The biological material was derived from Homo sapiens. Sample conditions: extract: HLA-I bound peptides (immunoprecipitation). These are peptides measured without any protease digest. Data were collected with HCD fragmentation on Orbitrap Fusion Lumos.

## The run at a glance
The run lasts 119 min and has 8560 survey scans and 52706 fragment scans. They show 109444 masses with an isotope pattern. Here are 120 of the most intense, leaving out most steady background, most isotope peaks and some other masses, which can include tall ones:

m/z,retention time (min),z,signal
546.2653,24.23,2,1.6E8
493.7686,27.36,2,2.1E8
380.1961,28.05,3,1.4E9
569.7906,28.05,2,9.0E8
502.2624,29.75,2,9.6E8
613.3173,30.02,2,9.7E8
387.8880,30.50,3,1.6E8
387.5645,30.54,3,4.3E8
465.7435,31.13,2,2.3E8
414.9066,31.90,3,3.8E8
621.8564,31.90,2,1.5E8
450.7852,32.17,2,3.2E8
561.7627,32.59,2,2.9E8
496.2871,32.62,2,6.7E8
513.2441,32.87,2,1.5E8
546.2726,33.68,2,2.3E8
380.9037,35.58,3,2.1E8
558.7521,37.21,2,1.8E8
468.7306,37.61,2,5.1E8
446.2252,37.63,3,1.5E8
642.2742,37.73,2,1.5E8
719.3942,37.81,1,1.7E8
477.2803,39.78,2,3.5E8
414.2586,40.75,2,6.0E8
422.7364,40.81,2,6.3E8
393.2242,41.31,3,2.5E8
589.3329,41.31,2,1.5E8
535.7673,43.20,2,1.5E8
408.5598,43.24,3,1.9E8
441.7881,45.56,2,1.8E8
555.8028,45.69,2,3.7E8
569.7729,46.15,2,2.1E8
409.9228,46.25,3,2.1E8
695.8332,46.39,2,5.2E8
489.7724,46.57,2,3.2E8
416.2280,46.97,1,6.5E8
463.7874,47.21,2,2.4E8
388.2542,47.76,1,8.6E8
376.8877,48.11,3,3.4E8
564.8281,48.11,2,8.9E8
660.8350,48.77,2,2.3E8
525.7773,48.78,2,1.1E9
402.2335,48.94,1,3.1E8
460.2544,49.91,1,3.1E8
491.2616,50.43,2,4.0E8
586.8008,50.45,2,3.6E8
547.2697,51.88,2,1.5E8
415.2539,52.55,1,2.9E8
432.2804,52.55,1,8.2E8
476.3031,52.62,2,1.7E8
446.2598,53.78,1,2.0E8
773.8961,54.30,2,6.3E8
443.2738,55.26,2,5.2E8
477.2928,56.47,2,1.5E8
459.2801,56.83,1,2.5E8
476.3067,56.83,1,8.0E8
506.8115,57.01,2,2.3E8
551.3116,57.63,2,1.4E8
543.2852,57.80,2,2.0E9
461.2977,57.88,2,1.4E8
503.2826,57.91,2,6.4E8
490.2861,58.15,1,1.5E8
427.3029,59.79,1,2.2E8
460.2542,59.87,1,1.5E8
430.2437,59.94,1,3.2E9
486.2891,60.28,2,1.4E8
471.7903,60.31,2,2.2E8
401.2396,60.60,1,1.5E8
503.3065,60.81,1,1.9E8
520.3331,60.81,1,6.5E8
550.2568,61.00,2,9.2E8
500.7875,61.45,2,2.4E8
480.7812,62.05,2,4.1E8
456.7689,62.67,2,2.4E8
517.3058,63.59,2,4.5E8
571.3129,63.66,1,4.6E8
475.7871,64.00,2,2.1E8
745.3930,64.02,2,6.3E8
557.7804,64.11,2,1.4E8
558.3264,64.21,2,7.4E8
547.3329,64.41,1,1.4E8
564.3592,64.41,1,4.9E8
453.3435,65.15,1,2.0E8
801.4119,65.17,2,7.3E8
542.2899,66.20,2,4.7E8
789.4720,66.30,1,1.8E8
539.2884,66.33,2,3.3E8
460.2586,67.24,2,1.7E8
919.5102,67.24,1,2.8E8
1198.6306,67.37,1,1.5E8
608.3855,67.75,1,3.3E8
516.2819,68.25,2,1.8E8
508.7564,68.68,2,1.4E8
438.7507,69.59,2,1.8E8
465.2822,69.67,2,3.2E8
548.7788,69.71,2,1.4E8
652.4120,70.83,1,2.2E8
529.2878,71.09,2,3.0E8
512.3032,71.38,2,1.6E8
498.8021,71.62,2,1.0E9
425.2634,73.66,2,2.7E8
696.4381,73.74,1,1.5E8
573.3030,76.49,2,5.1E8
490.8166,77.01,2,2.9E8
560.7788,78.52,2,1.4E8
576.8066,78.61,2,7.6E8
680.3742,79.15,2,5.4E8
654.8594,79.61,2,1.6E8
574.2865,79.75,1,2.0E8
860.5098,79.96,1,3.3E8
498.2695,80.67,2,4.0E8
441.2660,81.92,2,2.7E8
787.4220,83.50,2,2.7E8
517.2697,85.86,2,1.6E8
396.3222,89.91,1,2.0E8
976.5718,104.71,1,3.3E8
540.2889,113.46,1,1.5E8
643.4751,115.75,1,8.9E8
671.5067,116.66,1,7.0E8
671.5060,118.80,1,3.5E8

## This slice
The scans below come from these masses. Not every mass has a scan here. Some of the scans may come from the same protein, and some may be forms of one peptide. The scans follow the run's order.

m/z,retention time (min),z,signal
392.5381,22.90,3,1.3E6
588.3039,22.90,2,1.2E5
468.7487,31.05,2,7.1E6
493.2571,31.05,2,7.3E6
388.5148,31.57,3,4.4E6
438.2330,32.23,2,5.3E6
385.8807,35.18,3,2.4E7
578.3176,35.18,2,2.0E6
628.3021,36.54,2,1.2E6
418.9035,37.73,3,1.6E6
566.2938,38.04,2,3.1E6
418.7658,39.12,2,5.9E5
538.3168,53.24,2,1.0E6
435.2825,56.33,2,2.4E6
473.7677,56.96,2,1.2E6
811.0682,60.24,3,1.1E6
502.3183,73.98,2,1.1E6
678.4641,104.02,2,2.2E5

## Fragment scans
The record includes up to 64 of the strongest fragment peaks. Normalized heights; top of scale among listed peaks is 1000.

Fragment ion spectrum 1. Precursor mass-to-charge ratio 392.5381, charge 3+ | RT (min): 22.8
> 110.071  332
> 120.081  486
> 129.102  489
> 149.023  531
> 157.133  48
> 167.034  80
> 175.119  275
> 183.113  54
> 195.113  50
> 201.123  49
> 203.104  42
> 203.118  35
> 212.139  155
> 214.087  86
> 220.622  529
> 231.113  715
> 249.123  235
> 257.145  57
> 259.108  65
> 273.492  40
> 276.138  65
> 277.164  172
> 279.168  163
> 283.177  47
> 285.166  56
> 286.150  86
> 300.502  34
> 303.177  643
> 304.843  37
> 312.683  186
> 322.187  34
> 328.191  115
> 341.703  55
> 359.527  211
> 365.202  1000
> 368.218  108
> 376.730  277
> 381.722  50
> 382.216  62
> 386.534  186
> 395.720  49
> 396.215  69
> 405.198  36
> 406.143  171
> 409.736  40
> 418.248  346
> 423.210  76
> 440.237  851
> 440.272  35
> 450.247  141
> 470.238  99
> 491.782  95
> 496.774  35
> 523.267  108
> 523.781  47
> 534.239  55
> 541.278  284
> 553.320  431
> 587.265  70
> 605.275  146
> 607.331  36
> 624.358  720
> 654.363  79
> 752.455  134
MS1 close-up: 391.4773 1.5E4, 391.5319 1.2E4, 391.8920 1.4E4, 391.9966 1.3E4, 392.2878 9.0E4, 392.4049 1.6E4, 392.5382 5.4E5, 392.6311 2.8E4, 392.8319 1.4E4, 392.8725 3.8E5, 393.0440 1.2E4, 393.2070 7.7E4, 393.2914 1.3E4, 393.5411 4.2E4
Fragment ions: 175.119: y1 +R, 303.177: y2 +Q, 440.237: y3 +H, 220.622: y3(2+), 553.320: y4 +L, 277.164: y4(2+), 624.358: y5 +A, 312.683: y5(2+), 752.455: y6 +K, 376.730: y6(2+), 450.247: y7(2+) +M[Oxidation], 300.502: y7(3+), 523.781: y8(2+) +F, 285.166: y2-H2O, 286.150: y2-NH3, 423.210: y3-NH3, 607.331: y5-NH3, 368.218: y6-NH3(2+), 418.248: y7-CH4SO(2+), 491.782: y8-CH4SO(2+), 259.108: b2-H2O, 406.143: b3-H2O, 534.239: b4-H2O, 605.275: b5-H2O, 249.123: a2, 386.534: precursor-H2O(3+), 276.138: internal-M[Oxidation]K, 322.187: internal-ALH, 110.071: imm H, 120.081: imm F
Suggested sequence: EFM[Oxidation]KALHQR, 0.99

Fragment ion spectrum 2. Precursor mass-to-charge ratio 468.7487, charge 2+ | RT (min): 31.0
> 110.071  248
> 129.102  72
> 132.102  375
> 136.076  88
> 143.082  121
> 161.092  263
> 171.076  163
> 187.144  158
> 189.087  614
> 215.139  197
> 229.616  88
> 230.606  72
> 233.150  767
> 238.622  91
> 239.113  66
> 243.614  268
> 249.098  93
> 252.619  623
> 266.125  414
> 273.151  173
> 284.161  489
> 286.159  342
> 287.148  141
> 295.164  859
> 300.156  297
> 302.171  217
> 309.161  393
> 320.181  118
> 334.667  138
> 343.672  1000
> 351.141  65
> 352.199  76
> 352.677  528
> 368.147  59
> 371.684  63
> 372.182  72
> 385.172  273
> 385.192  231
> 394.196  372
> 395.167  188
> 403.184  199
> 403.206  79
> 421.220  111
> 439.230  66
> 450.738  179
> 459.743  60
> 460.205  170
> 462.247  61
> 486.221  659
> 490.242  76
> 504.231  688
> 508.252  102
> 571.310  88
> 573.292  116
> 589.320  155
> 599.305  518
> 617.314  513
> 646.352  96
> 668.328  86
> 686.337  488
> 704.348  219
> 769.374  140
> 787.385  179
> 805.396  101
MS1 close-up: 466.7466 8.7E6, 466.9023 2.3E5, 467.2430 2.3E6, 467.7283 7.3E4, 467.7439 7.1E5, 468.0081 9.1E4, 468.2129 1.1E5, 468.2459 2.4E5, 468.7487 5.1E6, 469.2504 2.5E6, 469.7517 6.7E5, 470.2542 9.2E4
Fragment ions: 132.102: y1 +L, 233.150: y2 +T, 320.181: y3 +S, 266.125: b2 +HQ, 403.184: b3 +H, 504.231: b4 +T, 252.619: b4(2+), 617.314: b5 +I, 309.161: b5(2+), 704.348: b6 +S, 352.677: b6(2+), 805.396: b7 +T, 403.206: b7(2+), 215.139: y2-H2O, 302.171: y3-H2O, 249.098: b2-NH3, 385.172: b3-H2O, 486.221: b4-H2O, 243.614: b4-H2O(2+), 599.305: b5-H2O, 300.156: b5-H2O(2+), 686.337: b6-H2O, 343.672: b6-H2O(2+), 787.385: b7-H2O, 394.196: b7-H2O(2+), 589.320: a5, 459.743: precursor-H2O(2+), 161.092: internal-ST-CO, 171.076: internal-ST-H2O, 189.087: internal-ST, 239.113: internal-HT, 352.199: internal-HTI, 439.230: internal-HTIS, 110.071: imm H
Suggested sequence: HQHTISTL, 0.99

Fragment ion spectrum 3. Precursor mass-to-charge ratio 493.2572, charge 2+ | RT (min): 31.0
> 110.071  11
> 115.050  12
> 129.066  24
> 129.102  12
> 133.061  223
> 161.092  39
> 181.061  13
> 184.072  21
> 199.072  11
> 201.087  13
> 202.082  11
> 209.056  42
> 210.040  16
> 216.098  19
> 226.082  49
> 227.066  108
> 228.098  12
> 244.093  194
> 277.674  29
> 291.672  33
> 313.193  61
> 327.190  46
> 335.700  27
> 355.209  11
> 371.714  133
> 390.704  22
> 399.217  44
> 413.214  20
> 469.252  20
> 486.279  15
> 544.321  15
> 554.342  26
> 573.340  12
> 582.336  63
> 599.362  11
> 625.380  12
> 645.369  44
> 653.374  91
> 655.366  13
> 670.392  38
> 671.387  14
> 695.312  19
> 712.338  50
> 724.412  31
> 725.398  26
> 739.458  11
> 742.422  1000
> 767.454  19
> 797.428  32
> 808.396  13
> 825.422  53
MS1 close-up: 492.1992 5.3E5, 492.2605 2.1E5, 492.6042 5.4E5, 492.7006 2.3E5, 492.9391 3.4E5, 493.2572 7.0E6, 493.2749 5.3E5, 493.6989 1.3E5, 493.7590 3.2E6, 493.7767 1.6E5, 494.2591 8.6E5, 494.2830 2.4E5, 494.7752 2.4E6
Fragment ions: 161.092: y2 +AA, 544.321: y5 +RNL, 645.369: y6 +T, 742.422: y7 +P, 371.714: y7(2+), 244.093: b2 +DQ, 712.338: b6, 825.422: b7 +L, 413.214: b7(2+), 724.412: y7-H2O, 725.398: y7-NH3, 226.082: b2-H2O, 227.066: b2-NH3, 695.312: b6-NH3, 808.396: b7-NH3, 216.098: a2, 797.428: a7, 355.209: internal-PTR, 469.252: internal-PTRN, 582.336: internal-PTRNL, 653.374: internal-PTRNLA
Suggested sequence: DQPTRNLAA, 0.99

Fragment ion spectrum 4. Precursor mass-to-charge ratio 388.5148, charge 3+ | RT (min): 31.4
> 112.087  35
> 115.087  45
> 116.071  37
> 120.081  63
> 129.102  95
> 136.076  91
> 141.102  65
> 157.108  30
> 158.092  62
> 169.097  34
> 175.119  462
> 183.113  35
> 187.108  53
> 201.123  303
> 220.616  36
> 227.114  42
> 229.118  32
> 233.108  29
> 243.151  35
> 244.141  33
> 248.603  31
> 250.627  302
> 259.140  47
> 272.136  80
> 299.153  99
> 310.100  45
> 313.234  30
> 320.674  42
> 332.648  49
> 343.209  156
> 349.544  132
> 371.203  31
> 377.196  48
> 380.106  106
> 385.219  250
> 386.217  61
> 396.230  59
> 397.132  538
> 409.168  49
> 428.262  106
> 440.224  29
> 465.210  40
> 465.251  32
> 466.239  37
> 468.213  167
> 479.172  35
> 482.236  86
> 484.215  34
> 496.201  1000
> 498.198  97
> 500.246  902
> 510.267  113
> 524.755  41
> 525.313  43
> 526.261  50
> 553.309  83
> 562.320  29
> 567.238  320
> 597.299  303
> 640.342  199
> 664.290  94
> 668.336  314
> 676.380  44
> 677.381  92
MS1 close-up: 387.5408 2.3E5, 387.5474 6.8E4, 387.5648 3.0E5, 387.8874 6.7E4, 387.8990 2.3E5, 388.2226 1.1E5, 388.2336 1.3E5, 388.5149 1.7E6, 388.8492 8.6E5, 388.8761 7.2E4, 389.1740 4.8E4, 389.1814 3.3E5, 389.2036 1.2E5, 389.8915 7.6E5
Fragment ions: 496.201: y4, 248.603: y4(2+), 567.238: y5 +A, 664.290: y6 +P, 332.648: y6(2+), 385.219: b3 +RVE, 500.246: b4 +D, 250.627: b4(2+), 597.299: b5 +P, 299.153: b5(2+), 668.336: b6 +A, 479.172: y4-NH3, 120.081: b2-NH3(2+), 482.236: b4-H2O, 640.342: a6, 141.102: internal-PA-CO, 169.097: internal-PA, 201.123: internal-VE-CO, 229.118: internal-VE, 244.141: internal-RS, 440.224: internal-DPAR, 112.087: imm R-NH3
Suggested sequence: RVEDPARSCM, 0.80; RVEDPASRCM, 0.10

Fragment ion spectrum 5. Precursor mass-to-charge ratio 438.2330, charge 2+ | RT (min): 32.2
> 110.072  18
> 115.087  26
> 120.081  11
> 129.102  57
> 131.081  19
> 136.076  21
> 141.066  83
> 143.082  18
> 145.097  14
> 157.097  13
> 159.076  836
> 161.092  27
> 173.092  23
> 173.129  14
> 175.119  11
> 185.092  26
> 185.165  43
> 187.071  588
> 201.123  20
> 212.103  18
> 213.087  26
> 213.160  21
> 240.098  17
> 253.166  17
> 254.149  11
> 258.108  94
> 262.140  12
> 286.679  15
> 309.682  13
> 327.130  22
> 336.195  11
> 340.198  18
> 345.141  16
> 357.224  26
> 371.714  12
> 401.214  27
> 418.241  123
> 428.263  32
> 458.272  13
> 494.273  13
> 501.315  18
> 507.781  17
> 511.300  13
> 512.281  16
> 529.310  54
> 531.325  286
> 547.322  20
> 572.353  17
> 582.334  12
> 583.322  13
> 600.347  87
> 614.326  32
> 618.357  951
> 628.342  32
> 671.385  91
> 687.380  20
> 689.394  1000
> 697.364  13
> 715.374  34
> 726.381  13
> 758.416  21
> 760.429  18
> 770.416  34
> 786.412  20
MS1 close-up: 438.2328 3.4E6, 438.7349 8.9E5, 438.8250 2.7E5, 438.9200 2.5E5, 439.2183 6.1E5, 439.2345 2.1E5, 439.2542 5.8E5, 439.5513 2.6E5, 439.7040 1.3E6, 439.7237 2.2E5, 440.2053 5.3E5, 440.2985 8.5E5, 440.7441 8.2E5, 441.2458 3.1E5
Fragment ions: 161.092: y2 +AA, 262.140: y3 +T, 418.241: y4 +R, 531.325: y5 +L, 618.357: y6 +S, 309.682: y6(2+), 689.394: y7 +A, 760.429: y8 +A, 187.071: b2 +DA, 258.108: b3 +A, 345.141: b4 +S, 614.326: b6 +LR, 715.374: b7 +T, 786.412: b8 +A, 143.082: y2-H2O, 401.214: y4-NH3, 600.347: y6-H2O, 671.385: y7-H2O, 336.195: y7-H2O(2+), 371.714: y8-H2O(2+), 240.098: b3-H2O, 327.130: b4-H2O, 697.364: b7-H2O, 159.076: a2, 687.380: a7, 758.416: a8, 145.097: internal-TA-CO, 173.092: internal-TA, 173.129: internal-SL-CO, 201.123: internal-SL, 357.224: internal-SLR, 428.263: internal-ASLR, 458.272: internal-SLRT
Suggested sequence: DAASLRTAA, 0.99

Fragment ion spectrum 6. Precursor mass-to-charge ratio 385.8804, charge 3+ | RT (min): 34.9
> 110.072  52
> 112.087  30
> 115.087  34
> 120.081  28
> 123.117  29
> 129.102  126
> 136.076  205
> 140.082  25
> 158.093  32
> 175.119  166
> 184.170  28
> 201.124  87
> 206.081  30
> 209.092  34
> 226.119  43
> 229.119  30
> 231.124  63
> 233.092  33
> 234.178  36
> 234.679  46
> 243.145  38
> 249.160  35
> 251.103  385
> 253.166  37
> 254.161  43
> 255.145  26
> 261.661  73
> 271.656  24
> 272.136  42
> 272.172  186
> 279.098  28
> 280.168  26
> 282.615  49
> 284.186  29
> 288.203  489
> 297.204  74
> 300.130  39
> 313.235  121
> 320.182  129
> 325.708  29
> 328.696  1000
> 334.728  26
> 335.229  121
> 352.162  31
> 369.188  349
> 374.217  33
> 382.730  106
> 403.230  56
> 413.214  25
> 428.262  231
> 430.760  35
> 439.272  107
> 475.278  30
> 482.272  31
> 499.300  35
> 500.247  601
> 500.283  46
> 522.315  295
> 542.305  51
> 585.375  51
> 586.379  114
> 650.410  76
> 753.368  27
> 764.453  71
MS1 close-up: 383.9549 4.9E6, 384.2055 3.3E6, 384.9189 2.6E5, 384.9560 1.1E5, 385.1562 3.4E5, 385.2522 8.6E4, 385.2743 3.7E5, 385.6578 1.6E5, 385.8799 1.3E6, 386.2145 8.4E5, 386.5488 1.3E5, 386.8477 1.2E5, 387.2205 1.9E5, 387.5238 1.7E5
Fragment ions: 175.119: y1 +R, 272.172: y2 +P, 522.315: y4 +HL, 261.661: y4(2+), 650.410: y5 +K, 325.708: y5(2+), 764.453: y6 +N, 382.730: y6(2+), 439.272: y7(2+) +I, 279.098: b2 +DY, 158.093: y1-NH3, 254.161: y2-H2O, 255.145: y2-NH3, 374.217: y6-NH3(2+), 430.760: y7-NH3(2+), 753.368: b6-H2O, 251.103: a2, 110.072: imm H, 112.087: imm R-NH3, 136.076: imm Y
Suggested sequence: DYINKHLPR, 0.99

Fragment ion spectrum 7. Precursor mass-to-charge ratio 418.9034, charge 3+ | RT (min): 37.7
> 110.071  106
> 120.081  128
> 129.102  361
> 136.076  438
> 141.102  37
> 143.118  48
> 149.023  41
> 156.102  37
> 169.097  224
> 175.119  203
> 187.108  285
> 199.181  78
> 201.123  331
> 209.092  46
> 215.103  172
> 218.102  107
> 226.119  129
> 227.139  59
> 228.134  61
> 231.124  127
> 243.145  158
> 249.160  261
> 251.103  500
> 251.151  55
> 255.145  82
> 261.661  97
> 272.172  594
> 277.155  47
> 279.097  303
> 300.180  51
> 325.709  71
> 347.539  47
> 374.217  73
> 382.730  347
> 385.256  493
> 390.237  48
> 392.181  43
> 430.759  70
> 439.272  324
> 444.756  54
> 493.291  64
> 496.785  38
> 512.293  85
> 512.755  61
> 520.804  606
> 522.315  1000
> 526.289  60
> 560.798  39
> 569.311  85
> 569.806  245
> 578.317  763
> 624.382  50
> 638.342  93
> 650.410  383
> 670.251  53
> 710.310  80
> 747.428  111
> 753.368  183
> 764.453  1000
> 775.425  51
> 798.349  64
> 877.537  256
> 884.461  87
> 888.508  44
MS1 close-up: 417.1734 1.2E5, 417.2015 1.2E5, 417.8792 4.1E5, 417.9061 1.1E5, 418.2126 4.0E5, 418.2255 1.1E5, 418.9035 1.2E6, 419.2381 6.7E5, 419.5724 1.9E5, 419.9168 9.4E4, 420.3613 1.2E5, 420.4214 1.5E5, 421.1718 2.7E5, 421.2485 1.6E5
Compared with scan 6, this peptide measures about 99.07 Da heavier. Recurring here: that scan's y2, y4, y4(2+), y5, y5(2+), y6, y6(2+) and y7(2+).
Fragment ions: 175.119: y1 +R, 272.172: y2 +P, 385.256: y3 +L, 522.315: y4 +H, 261.661: y4(2+), 650.410: y5 +K, 325.709: y5(2+), 764.453: y6 +N, 382.730: y6(2+), 877.537: y7 +I, 439.272: y7(2+), 520.804: y8(2+) +Y, 347.539: y8(3+), 578.317: y9(2+) +D, 215.103: b2 +VD, 255.145: y2-NH3, 747.428: y6-NH3, 374.217: y6-NH3(2+), 430.759: y7-NH3(2+), 512.293: y8-NH3(2+), 569.311: y9-H2O(2+), 569.806: y9-NH3(2+), 187.108: a2, 228.134: internal-IN, 243.145: internal-NK, 249.160: internal-YI-CO, 251.103: internal-DY-CO, 251.151: internal-HL, 277.155: internal-YI, 279.097: internal-DY, 392.181: internal-DYI, 493.291: internal-INKH, 110.071: imm H, 136.076: imm Y
Suggested sequence: VDYINKHLPR, 0.99

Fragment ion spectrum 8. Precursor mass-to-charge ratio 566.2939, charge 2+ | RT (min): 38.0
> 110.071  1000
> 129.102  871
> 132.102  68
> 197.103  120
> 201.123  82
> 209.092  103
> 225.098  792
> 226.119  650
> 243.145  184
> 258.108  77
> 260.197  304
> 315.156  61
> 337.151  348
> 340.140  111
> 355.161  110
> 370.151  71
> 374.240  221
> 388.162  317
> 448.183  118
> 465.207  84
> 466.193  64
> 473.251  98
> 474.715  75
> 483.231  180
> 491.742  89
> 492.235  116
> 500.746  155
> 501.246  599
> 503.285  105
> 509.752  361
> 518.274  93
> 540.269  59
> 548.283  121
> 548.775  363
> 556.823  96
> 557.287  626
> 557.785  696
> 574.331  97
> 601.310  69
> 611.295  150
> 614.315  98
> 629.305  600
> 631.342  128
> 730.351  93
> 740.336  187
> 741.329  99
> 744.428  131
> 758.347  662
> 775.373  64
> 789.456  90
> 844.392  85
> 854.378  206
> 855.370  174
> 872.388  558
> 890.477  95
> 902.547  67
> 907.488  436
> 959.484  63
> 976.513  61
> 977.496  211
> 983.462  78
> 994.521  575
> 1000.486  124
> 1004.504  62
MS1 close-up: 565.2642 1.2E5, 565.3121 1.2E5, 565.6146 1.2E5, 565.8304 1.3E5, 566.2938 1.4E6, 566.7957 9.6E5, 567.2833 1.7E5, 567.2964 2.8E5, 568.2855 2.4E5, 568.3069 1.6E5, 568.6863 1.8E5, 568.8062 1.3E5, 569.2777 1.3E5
Fragment ions: 132.102: y1 +I, 260.197: y2 +K, 374.240: y3 +N, 503.285: y4 +E, 631.342: y5 +Q, 744.428: y6 +L, 907.488: y7 +Y, 994.521: y8 +S, 225.098: b2 +HS, 388.162: b3 +Y, 501.246: b4 +L, 629.305: b5 +Q, 315.156: b5(2+), 758.347: b6 +E, 872.388: b7 +N, 1000.486: b8 +K, 500.746: b8(2+), 614.315: y5-NH3, 976.513: y8-H2O, 977.496: y8-NH3, 370.151: b3-H2O, 483.231: b4-H2O, 611.295: b5-H2O, 740.336: b6-H2O, 854.378: b7-H2O, 855.370: b7-NH3, 983.462: b8-NH3, 491.742: b8-H2O(2+), 492.235: b8-NH3(2+), 197.103: a2, 473.251: a4, 601.310: a5, 730.351: a6, 844.392: a7, 557.287: precursor-H2O(2+), 557.785: precursor-NH3(2+), 243.145: internal-NK, 258.108: internal-QE, 110.071: imm H
Suggested sequence: HSYLQENKI, 0.99

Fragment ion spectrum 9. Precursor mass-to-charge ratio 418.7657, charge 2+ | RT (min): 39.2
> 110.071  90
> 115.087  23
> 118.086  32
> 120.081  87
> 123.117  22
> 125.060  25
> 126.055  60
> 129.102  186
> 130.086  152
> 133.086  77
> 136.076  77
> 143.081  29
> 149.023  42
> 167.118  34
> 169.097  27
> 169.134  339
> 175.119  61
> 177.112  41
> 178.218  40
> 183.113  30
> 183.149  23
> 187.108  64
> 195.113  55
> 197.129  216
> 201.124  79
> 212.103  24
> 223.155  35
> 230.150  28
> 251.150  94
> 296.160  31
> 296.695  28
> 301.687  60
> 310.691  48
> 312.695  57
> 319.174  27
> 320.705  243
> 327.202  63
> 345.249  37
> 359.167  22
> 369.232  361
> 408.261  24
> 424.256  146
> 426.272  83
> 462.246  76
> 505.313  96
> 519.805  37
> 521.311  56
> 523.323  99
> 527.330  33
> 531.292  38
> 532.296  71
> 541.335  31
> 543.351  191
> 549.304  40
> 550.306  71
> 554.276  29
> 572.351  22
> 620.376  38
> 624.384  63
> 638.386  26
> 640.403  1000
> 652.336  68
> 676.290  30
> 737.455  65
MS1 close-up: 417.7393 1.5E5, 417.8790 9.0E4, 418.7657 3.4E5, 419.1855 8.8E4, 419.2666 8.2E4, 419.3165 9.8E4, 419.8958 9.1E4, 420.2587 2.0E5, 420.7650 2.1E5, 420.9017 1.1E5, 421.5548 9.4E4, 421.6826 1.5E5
Fragment ions: 118.086: y1 +V, 345.249: y3 +KV, 543.351: y5 +PT, 640.403: y6 +P, 320.705: y6(2+), 737.455: y7 +P, 369.232: y7(2+), 197.129: b2 +VP, 620.376: b6, 310.691: b6(2+), 301.687: b6-H2O(2+), 169.134: a2, 167.118: internal-PP-CO, 195.113: internal-PP, 230.150: internal-TK, 296.160: internal-PPT, 327.202: internal-PTK, 424.256: internal-PPTK, 426.272: internal-PTKV, 521.311: internal-PPPTK, 523.323: internal-PPTKV
Suggested sequence: VPPPTKVV, 0.99

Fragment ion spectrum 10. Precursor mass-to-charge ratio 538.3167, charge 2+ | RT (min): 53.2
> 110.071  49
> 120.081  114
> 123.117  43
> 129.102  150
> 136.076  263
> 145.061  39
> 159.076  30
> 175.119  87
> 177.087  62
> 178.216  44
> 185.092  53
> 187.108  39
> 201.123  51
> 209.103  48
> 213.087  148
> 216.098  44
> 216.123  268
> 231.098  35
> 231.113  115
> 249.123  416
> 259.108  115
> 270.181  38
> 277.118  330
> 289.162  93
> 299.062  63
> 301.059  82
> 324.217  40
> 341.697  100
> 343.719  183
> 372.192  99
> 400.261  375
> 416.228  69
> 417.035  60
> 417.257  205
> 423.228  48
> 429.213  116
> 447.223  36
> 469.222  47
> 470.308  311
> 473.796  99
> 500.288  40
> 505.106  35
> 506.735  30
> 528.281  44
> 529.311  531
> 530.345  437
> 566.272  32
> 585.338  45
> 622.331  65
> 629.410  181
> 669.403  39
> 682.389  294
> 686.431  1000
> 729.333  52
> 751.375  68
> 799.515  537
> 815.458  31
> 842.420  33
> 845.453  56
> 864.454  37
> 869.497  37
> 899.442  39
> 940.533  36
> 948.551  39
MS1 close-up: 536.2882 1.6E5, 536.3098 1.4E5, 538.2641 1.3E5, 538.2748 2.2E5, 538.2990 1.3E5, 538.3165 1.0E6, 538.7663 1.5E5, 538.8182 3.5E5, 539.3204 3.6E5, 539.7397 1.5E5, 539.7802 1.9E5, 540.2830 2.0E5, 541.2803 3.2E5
Fragment ions: 175.119: y1 +R, 289.162: y2 +N, 417.257: y3 +K, 530.345: y4 +L, 629.410: y5 +V, 686.431: y6 +G, 343.719: y6(2+), 799.515: y7 +L, 400.261: y7(2+), 473.796: y8(2+) +F, 277.118: b2 +EF, 447.223: b4 +LG, 669.403: y6-NH3, 259.108: b2-H2O, 372.192: b3-H2O, 429.213: b4-H2O, 528.281: b5-H2O, 249.123: a2, 529.311: precursor-H2O(2+), 270.181: internal-LGV, 120.081: imm F
Suggested sequence: EFLGVLKNR, 0.99

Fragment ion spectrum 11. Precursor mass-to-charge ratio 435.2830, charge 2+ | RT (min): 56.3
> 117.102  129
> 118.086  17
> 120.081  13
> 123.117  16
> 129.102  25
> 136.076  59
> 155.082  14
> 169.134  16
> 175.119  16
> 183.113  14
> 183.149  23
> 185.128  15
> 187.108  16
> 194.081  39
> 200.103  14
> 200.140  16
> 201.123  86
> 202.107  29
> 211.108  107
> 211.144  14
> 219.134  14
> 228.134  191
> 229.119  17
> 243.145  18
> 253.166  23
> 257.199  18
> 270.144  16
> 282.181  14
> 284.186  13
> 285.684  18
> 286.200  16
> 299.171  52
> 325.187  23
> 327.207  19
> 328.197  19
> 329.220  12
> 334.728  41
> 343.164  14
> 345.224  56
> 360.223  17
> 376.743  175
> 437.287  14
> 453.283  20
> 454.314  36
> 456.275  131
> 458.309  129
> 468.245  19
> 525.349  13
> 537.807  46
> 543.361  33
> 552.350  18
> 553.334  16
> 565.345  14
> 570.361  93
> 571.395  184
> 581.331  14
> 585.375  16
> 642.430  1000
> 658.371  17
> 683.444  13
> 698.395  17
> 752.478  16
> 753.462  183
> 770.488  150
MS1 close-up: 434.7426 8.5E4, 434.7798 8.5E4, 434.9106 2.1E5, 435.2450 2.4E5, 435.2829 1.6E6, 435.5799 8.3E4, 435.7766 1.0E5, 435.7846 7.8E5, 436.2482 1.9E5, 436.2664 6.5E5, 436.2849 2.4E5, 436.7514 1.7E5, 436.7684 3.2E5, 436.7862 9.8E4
Fragment ions: 118.086: y1 +V, 345.224: y3 +RA, 458.309: y4 +L, 571.395: y5 +L, 286.200: y5(2+), 642.430: y6 +A, 770.488: y7 +Q, 228.134: b2 +VQ, 299.171: b3 +A, 752.478: b7, 376.743: b7(2+), 328.197: y3-NH3, 753.462: y7-NH3, 211.108: b2-NH3, 200.140: a2, 185.128: internal-AL, 200.103: internal-QA, 454.314: internal-ALLR
Suggested sequence: VQALLRAV, 0.99

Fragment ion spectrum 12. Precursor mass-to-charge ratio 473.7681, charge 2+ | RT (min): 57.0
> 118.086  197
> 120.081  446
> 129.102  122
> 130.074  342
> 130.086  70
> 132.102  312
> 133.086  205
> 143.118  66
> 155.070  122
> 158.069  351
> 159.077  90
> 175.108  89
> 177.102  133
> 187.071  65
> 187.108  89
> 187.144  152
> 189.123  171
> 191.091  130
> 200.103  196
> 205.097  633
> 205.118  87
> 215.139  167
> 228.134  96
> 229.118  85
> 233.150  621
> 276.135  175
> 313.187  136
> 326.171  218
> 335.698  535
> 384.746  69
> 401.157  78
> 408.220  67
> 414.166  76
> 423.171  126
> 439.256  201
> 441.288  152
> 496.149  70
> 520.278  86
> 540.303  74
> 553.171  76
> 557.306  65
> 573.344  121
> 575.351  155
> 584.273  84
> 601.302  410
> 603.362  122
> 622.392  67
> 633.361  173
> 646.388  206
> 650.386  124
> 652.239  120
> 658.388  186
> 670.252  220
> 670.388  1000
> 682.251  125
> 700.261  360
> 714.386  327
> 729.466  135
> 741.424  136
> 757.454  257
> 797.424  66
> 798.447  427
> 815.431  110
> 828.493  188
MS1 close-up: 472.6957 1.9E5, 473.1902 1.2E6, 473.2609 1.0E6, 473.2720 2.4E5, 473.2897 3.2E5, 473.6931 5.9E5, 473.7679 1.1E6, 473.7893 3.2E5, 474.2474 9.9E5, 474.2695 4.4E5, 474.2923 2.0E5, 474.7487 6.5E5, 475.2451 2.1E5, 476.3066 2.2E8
Fragment ions: 132.102: y1 +I, 233.150: y2 +T, 276.135: b2 +KM[Oxidation], 601.302: b5 +PEV, 714.386: b6 +I, 815.431: b7 +T, 408.220: b7(2+), 215.139: y2-H2O, 584.273: b5-NH3, 650.386: b6-CH4SO, 797.424: b7-H2O
Suggested sequence: KM[Oxidation]PEVITI, 0.98

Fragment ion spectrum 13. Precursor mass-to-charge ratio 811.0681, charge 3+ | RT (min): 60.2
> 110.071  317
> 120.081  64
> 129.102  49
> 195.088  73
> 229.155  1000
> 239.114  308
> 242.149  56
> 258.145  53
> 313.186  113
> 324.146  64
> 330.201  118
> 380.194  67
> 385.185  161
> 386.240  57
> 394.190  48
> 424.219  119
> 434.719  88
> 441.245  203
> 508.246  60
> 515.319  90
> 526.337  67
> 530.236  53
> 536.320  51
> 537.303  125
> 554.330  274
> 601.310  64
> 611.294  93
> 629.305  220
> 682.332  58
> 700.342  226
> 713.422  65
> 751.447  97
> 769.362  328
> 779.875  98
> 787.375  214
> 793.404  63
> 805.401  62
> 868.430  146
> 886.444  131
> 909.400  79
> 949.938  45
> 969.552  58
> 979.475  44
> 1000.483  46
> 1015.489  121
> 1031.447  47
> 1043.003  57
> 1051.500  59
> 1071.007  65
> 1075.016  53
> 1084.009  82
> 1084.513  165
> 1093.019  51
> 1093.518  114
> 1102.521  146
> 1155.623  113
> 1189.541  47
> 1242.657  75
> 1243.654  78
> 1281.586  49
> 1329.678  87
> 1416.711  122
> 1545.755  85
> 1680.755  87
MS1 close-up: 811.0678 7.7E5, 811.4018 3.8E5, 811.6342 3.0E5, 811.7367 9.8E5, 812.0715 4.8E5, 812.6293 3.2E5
Fragment ions: 229.155: y2 +PI, 330.201: y3 +T, 515.319: y5 +GK, 751.447: y7 +HV, 969.552: y9 +AF, 1155.623: y11 +GE, 1242.657: y12 +S, 1329.678: y13 +S, 1416.711: y14 +S, 1545.755: y15 +E, 239.114: b2 +HT, 530.236: b5 +FSG, 629.305: b6 +V, 700.342: b7 +A, 787.375: b8 +S, 394.190: b8(2+), 886.444: b9 +V, 1015.489: b10 +E, 508.246: b10(2+), 1102.521: b11 +S, 1189.541: b12 +S, 1680.755: b17, 1051.500: b21(2+), 441.245: y8-NH3(2+), 611.294: b6-H2O, 682.332: b7-H2O, 769.362: b8-H2O, 385.185: b8-H2O(2+), 868.430: b9-H2O, 434.719: b9-H2O(2+), 1084.513: b11-H2O, 949.938: b19-H2O(2+), 1093.019: b22-H2O(2+), 1093.518: b22-NH3(2+), 601.310: a6, 258.145: internal-VAS, 386.240: internal-VGKT, 110.071: imm H, 120.081: imm F, 1243.654: y12+i
Suggested sequence: HTFSGVASVESSSGEAFHVGKTPI, 0.99

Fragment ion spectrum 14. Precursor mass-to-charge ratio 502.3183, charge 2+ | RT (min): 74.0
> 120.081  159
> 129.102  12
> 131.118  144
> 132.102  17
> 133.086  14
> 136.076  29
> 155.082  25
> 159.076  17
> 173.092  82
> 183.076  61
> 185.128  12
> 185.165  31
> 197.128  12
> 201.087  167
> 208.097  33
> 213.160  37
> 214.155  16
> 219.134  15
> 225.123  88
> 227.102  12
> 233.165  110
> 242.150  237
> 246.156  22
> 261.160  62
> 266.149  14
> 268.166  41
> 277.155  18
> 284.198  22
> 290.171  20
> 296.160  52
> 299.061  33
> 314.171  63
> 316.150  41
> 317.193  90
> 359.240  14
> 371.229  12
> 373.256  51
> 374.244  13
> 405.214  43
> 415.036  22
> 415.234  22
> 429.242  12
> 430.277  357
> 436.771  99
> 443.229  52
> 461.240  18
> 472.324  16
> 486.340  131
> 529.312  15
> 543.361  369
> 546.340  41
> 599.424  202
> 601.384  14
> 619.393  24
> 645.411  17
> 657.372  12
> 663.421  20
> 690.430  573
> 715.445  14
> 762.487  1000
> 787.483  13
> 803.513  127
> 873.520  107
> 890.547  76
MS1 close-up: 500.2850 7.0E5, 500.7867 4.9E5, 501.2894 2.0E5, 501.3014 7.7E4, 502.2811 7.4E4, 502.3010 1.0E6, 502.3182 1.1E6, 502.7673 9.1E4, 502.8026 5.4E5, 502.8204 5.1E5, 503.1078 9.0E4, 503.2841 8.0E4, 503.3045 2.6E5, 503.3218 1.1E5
Fragment ions: 373.256: y3 +RVV, 486.340: y4 +L, 599.424: y5 +L, 762.487: y6 +Y, 890.547: y7 +Q, 242.150: b2 +LQ, 405.214: b3 +Y, 787.483: b6 +LLR, 873.520: y7-NH3, 225.123: b2-NH3, 214.155: a2, 546.340: internal-YLLR, 136.076: imm Y
Suggested sequence: LQYLLRVV, 0.99
Looks chimeric with: EAIFILARA, charge 2, m/z 502.30; its peaks: 201.087: b2, 246.156: y2, 314.171: b3, 317.193: y3, 430.277: y4, 461.240: b4, 543.361: y5, 690.430: y6, 803.513: y7

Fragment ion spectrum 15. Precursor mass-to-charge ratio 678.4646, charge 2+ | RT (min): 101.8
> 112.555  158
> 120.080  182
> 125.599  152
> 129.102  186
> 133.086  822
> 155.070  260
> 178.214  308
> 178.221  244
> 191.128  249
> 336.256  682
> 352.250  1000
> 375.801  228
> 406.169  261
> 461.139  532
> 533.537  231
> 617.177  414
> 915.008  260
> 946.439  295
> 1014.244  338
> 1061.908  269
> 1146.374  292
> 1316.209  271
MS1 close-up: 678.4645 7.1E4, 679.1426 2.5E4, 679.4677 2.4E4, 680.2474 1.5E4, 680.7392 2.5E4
Fragment ions: nothing assigned
Suggested sequence: unassigned

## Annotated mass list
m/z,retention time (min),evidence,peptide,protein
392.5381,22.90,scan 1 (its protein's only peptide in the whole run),EFM[Oxidation]KALHQR,SEPTIN4 (rests on one peptide)
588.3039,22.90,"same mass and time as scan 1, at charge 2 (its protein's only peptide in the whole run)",EFM[Oxidation]KALHQR,SEPTIN4 (rests on one peptide)
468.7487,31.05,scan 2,HQHTISTL,GEMIN5
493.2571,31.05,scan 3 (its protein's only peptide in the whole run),DQPTRNLAA,MINK1 (rests on one peptide)
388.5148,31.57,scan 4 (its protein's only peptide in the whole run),RVEDPARSCM (uncertain),"SLC38A3, if the peptide is right (rests on one peptide)"
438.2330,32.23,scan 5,DAASLRTAA,GEMIN5
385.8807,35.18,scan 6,DYINKHLPR,"AHSG of Bos taurus, a contaminant"
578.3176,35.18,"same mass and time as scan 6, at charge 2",DYINKHLPR,"AHSG of Bos taurus, a contaminant"
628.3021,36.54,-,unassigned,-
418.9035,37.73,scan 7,VDYINKHLPR,"AHSG of Bos taurus, a contaminant"
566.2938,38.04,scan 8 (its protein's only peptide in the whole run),HSYLQENKI,N4BP2L2 (rests on one peptide)
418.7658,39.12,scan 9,VPPPTKVV,BRD4
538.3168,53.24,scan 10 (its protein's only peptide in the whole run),EFLGVLKNR,MICU2 (rests on one peptide)
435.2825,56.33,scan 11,VQALLRAV,GEMIN5 (or a close relative)
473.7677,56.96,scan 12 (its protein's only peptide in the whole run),KM[Oxidation]PEVITI,USP1 (rests on one peptide)
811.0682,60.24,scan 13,HTFSGVASVESSSGEAFHVGKTPI,"AHSG of Bos taurus, a contaminant"
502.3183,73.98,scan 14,LQYLLRVV,BRD4
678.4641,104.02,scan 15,unassigned,-

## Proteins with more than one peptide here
- Scans 2, 5 and 11: 3 peptides of Gem-associated protein 5 (GEMIN5, Q8TEQ6). These scans cover residues 108-115, 1064-1072 and 1224-1231 of its 1508 residues. 1 of the peptides could also come from a close relative.
- Scans 6, 7 and 13: 3 peptides of Alpha-2-HS-glycoprotein (AHSG, P12763, Bos taurus), a common contaminant. These scans cover residues 45-54 and 313-336 of its 359 residues.
- Scans 9 and 14: 2 peptides of Bromodomain-containing protein 4 (BRD4, O60885). These scans cover residues 63-70 and 473-480 of its 1362 residues.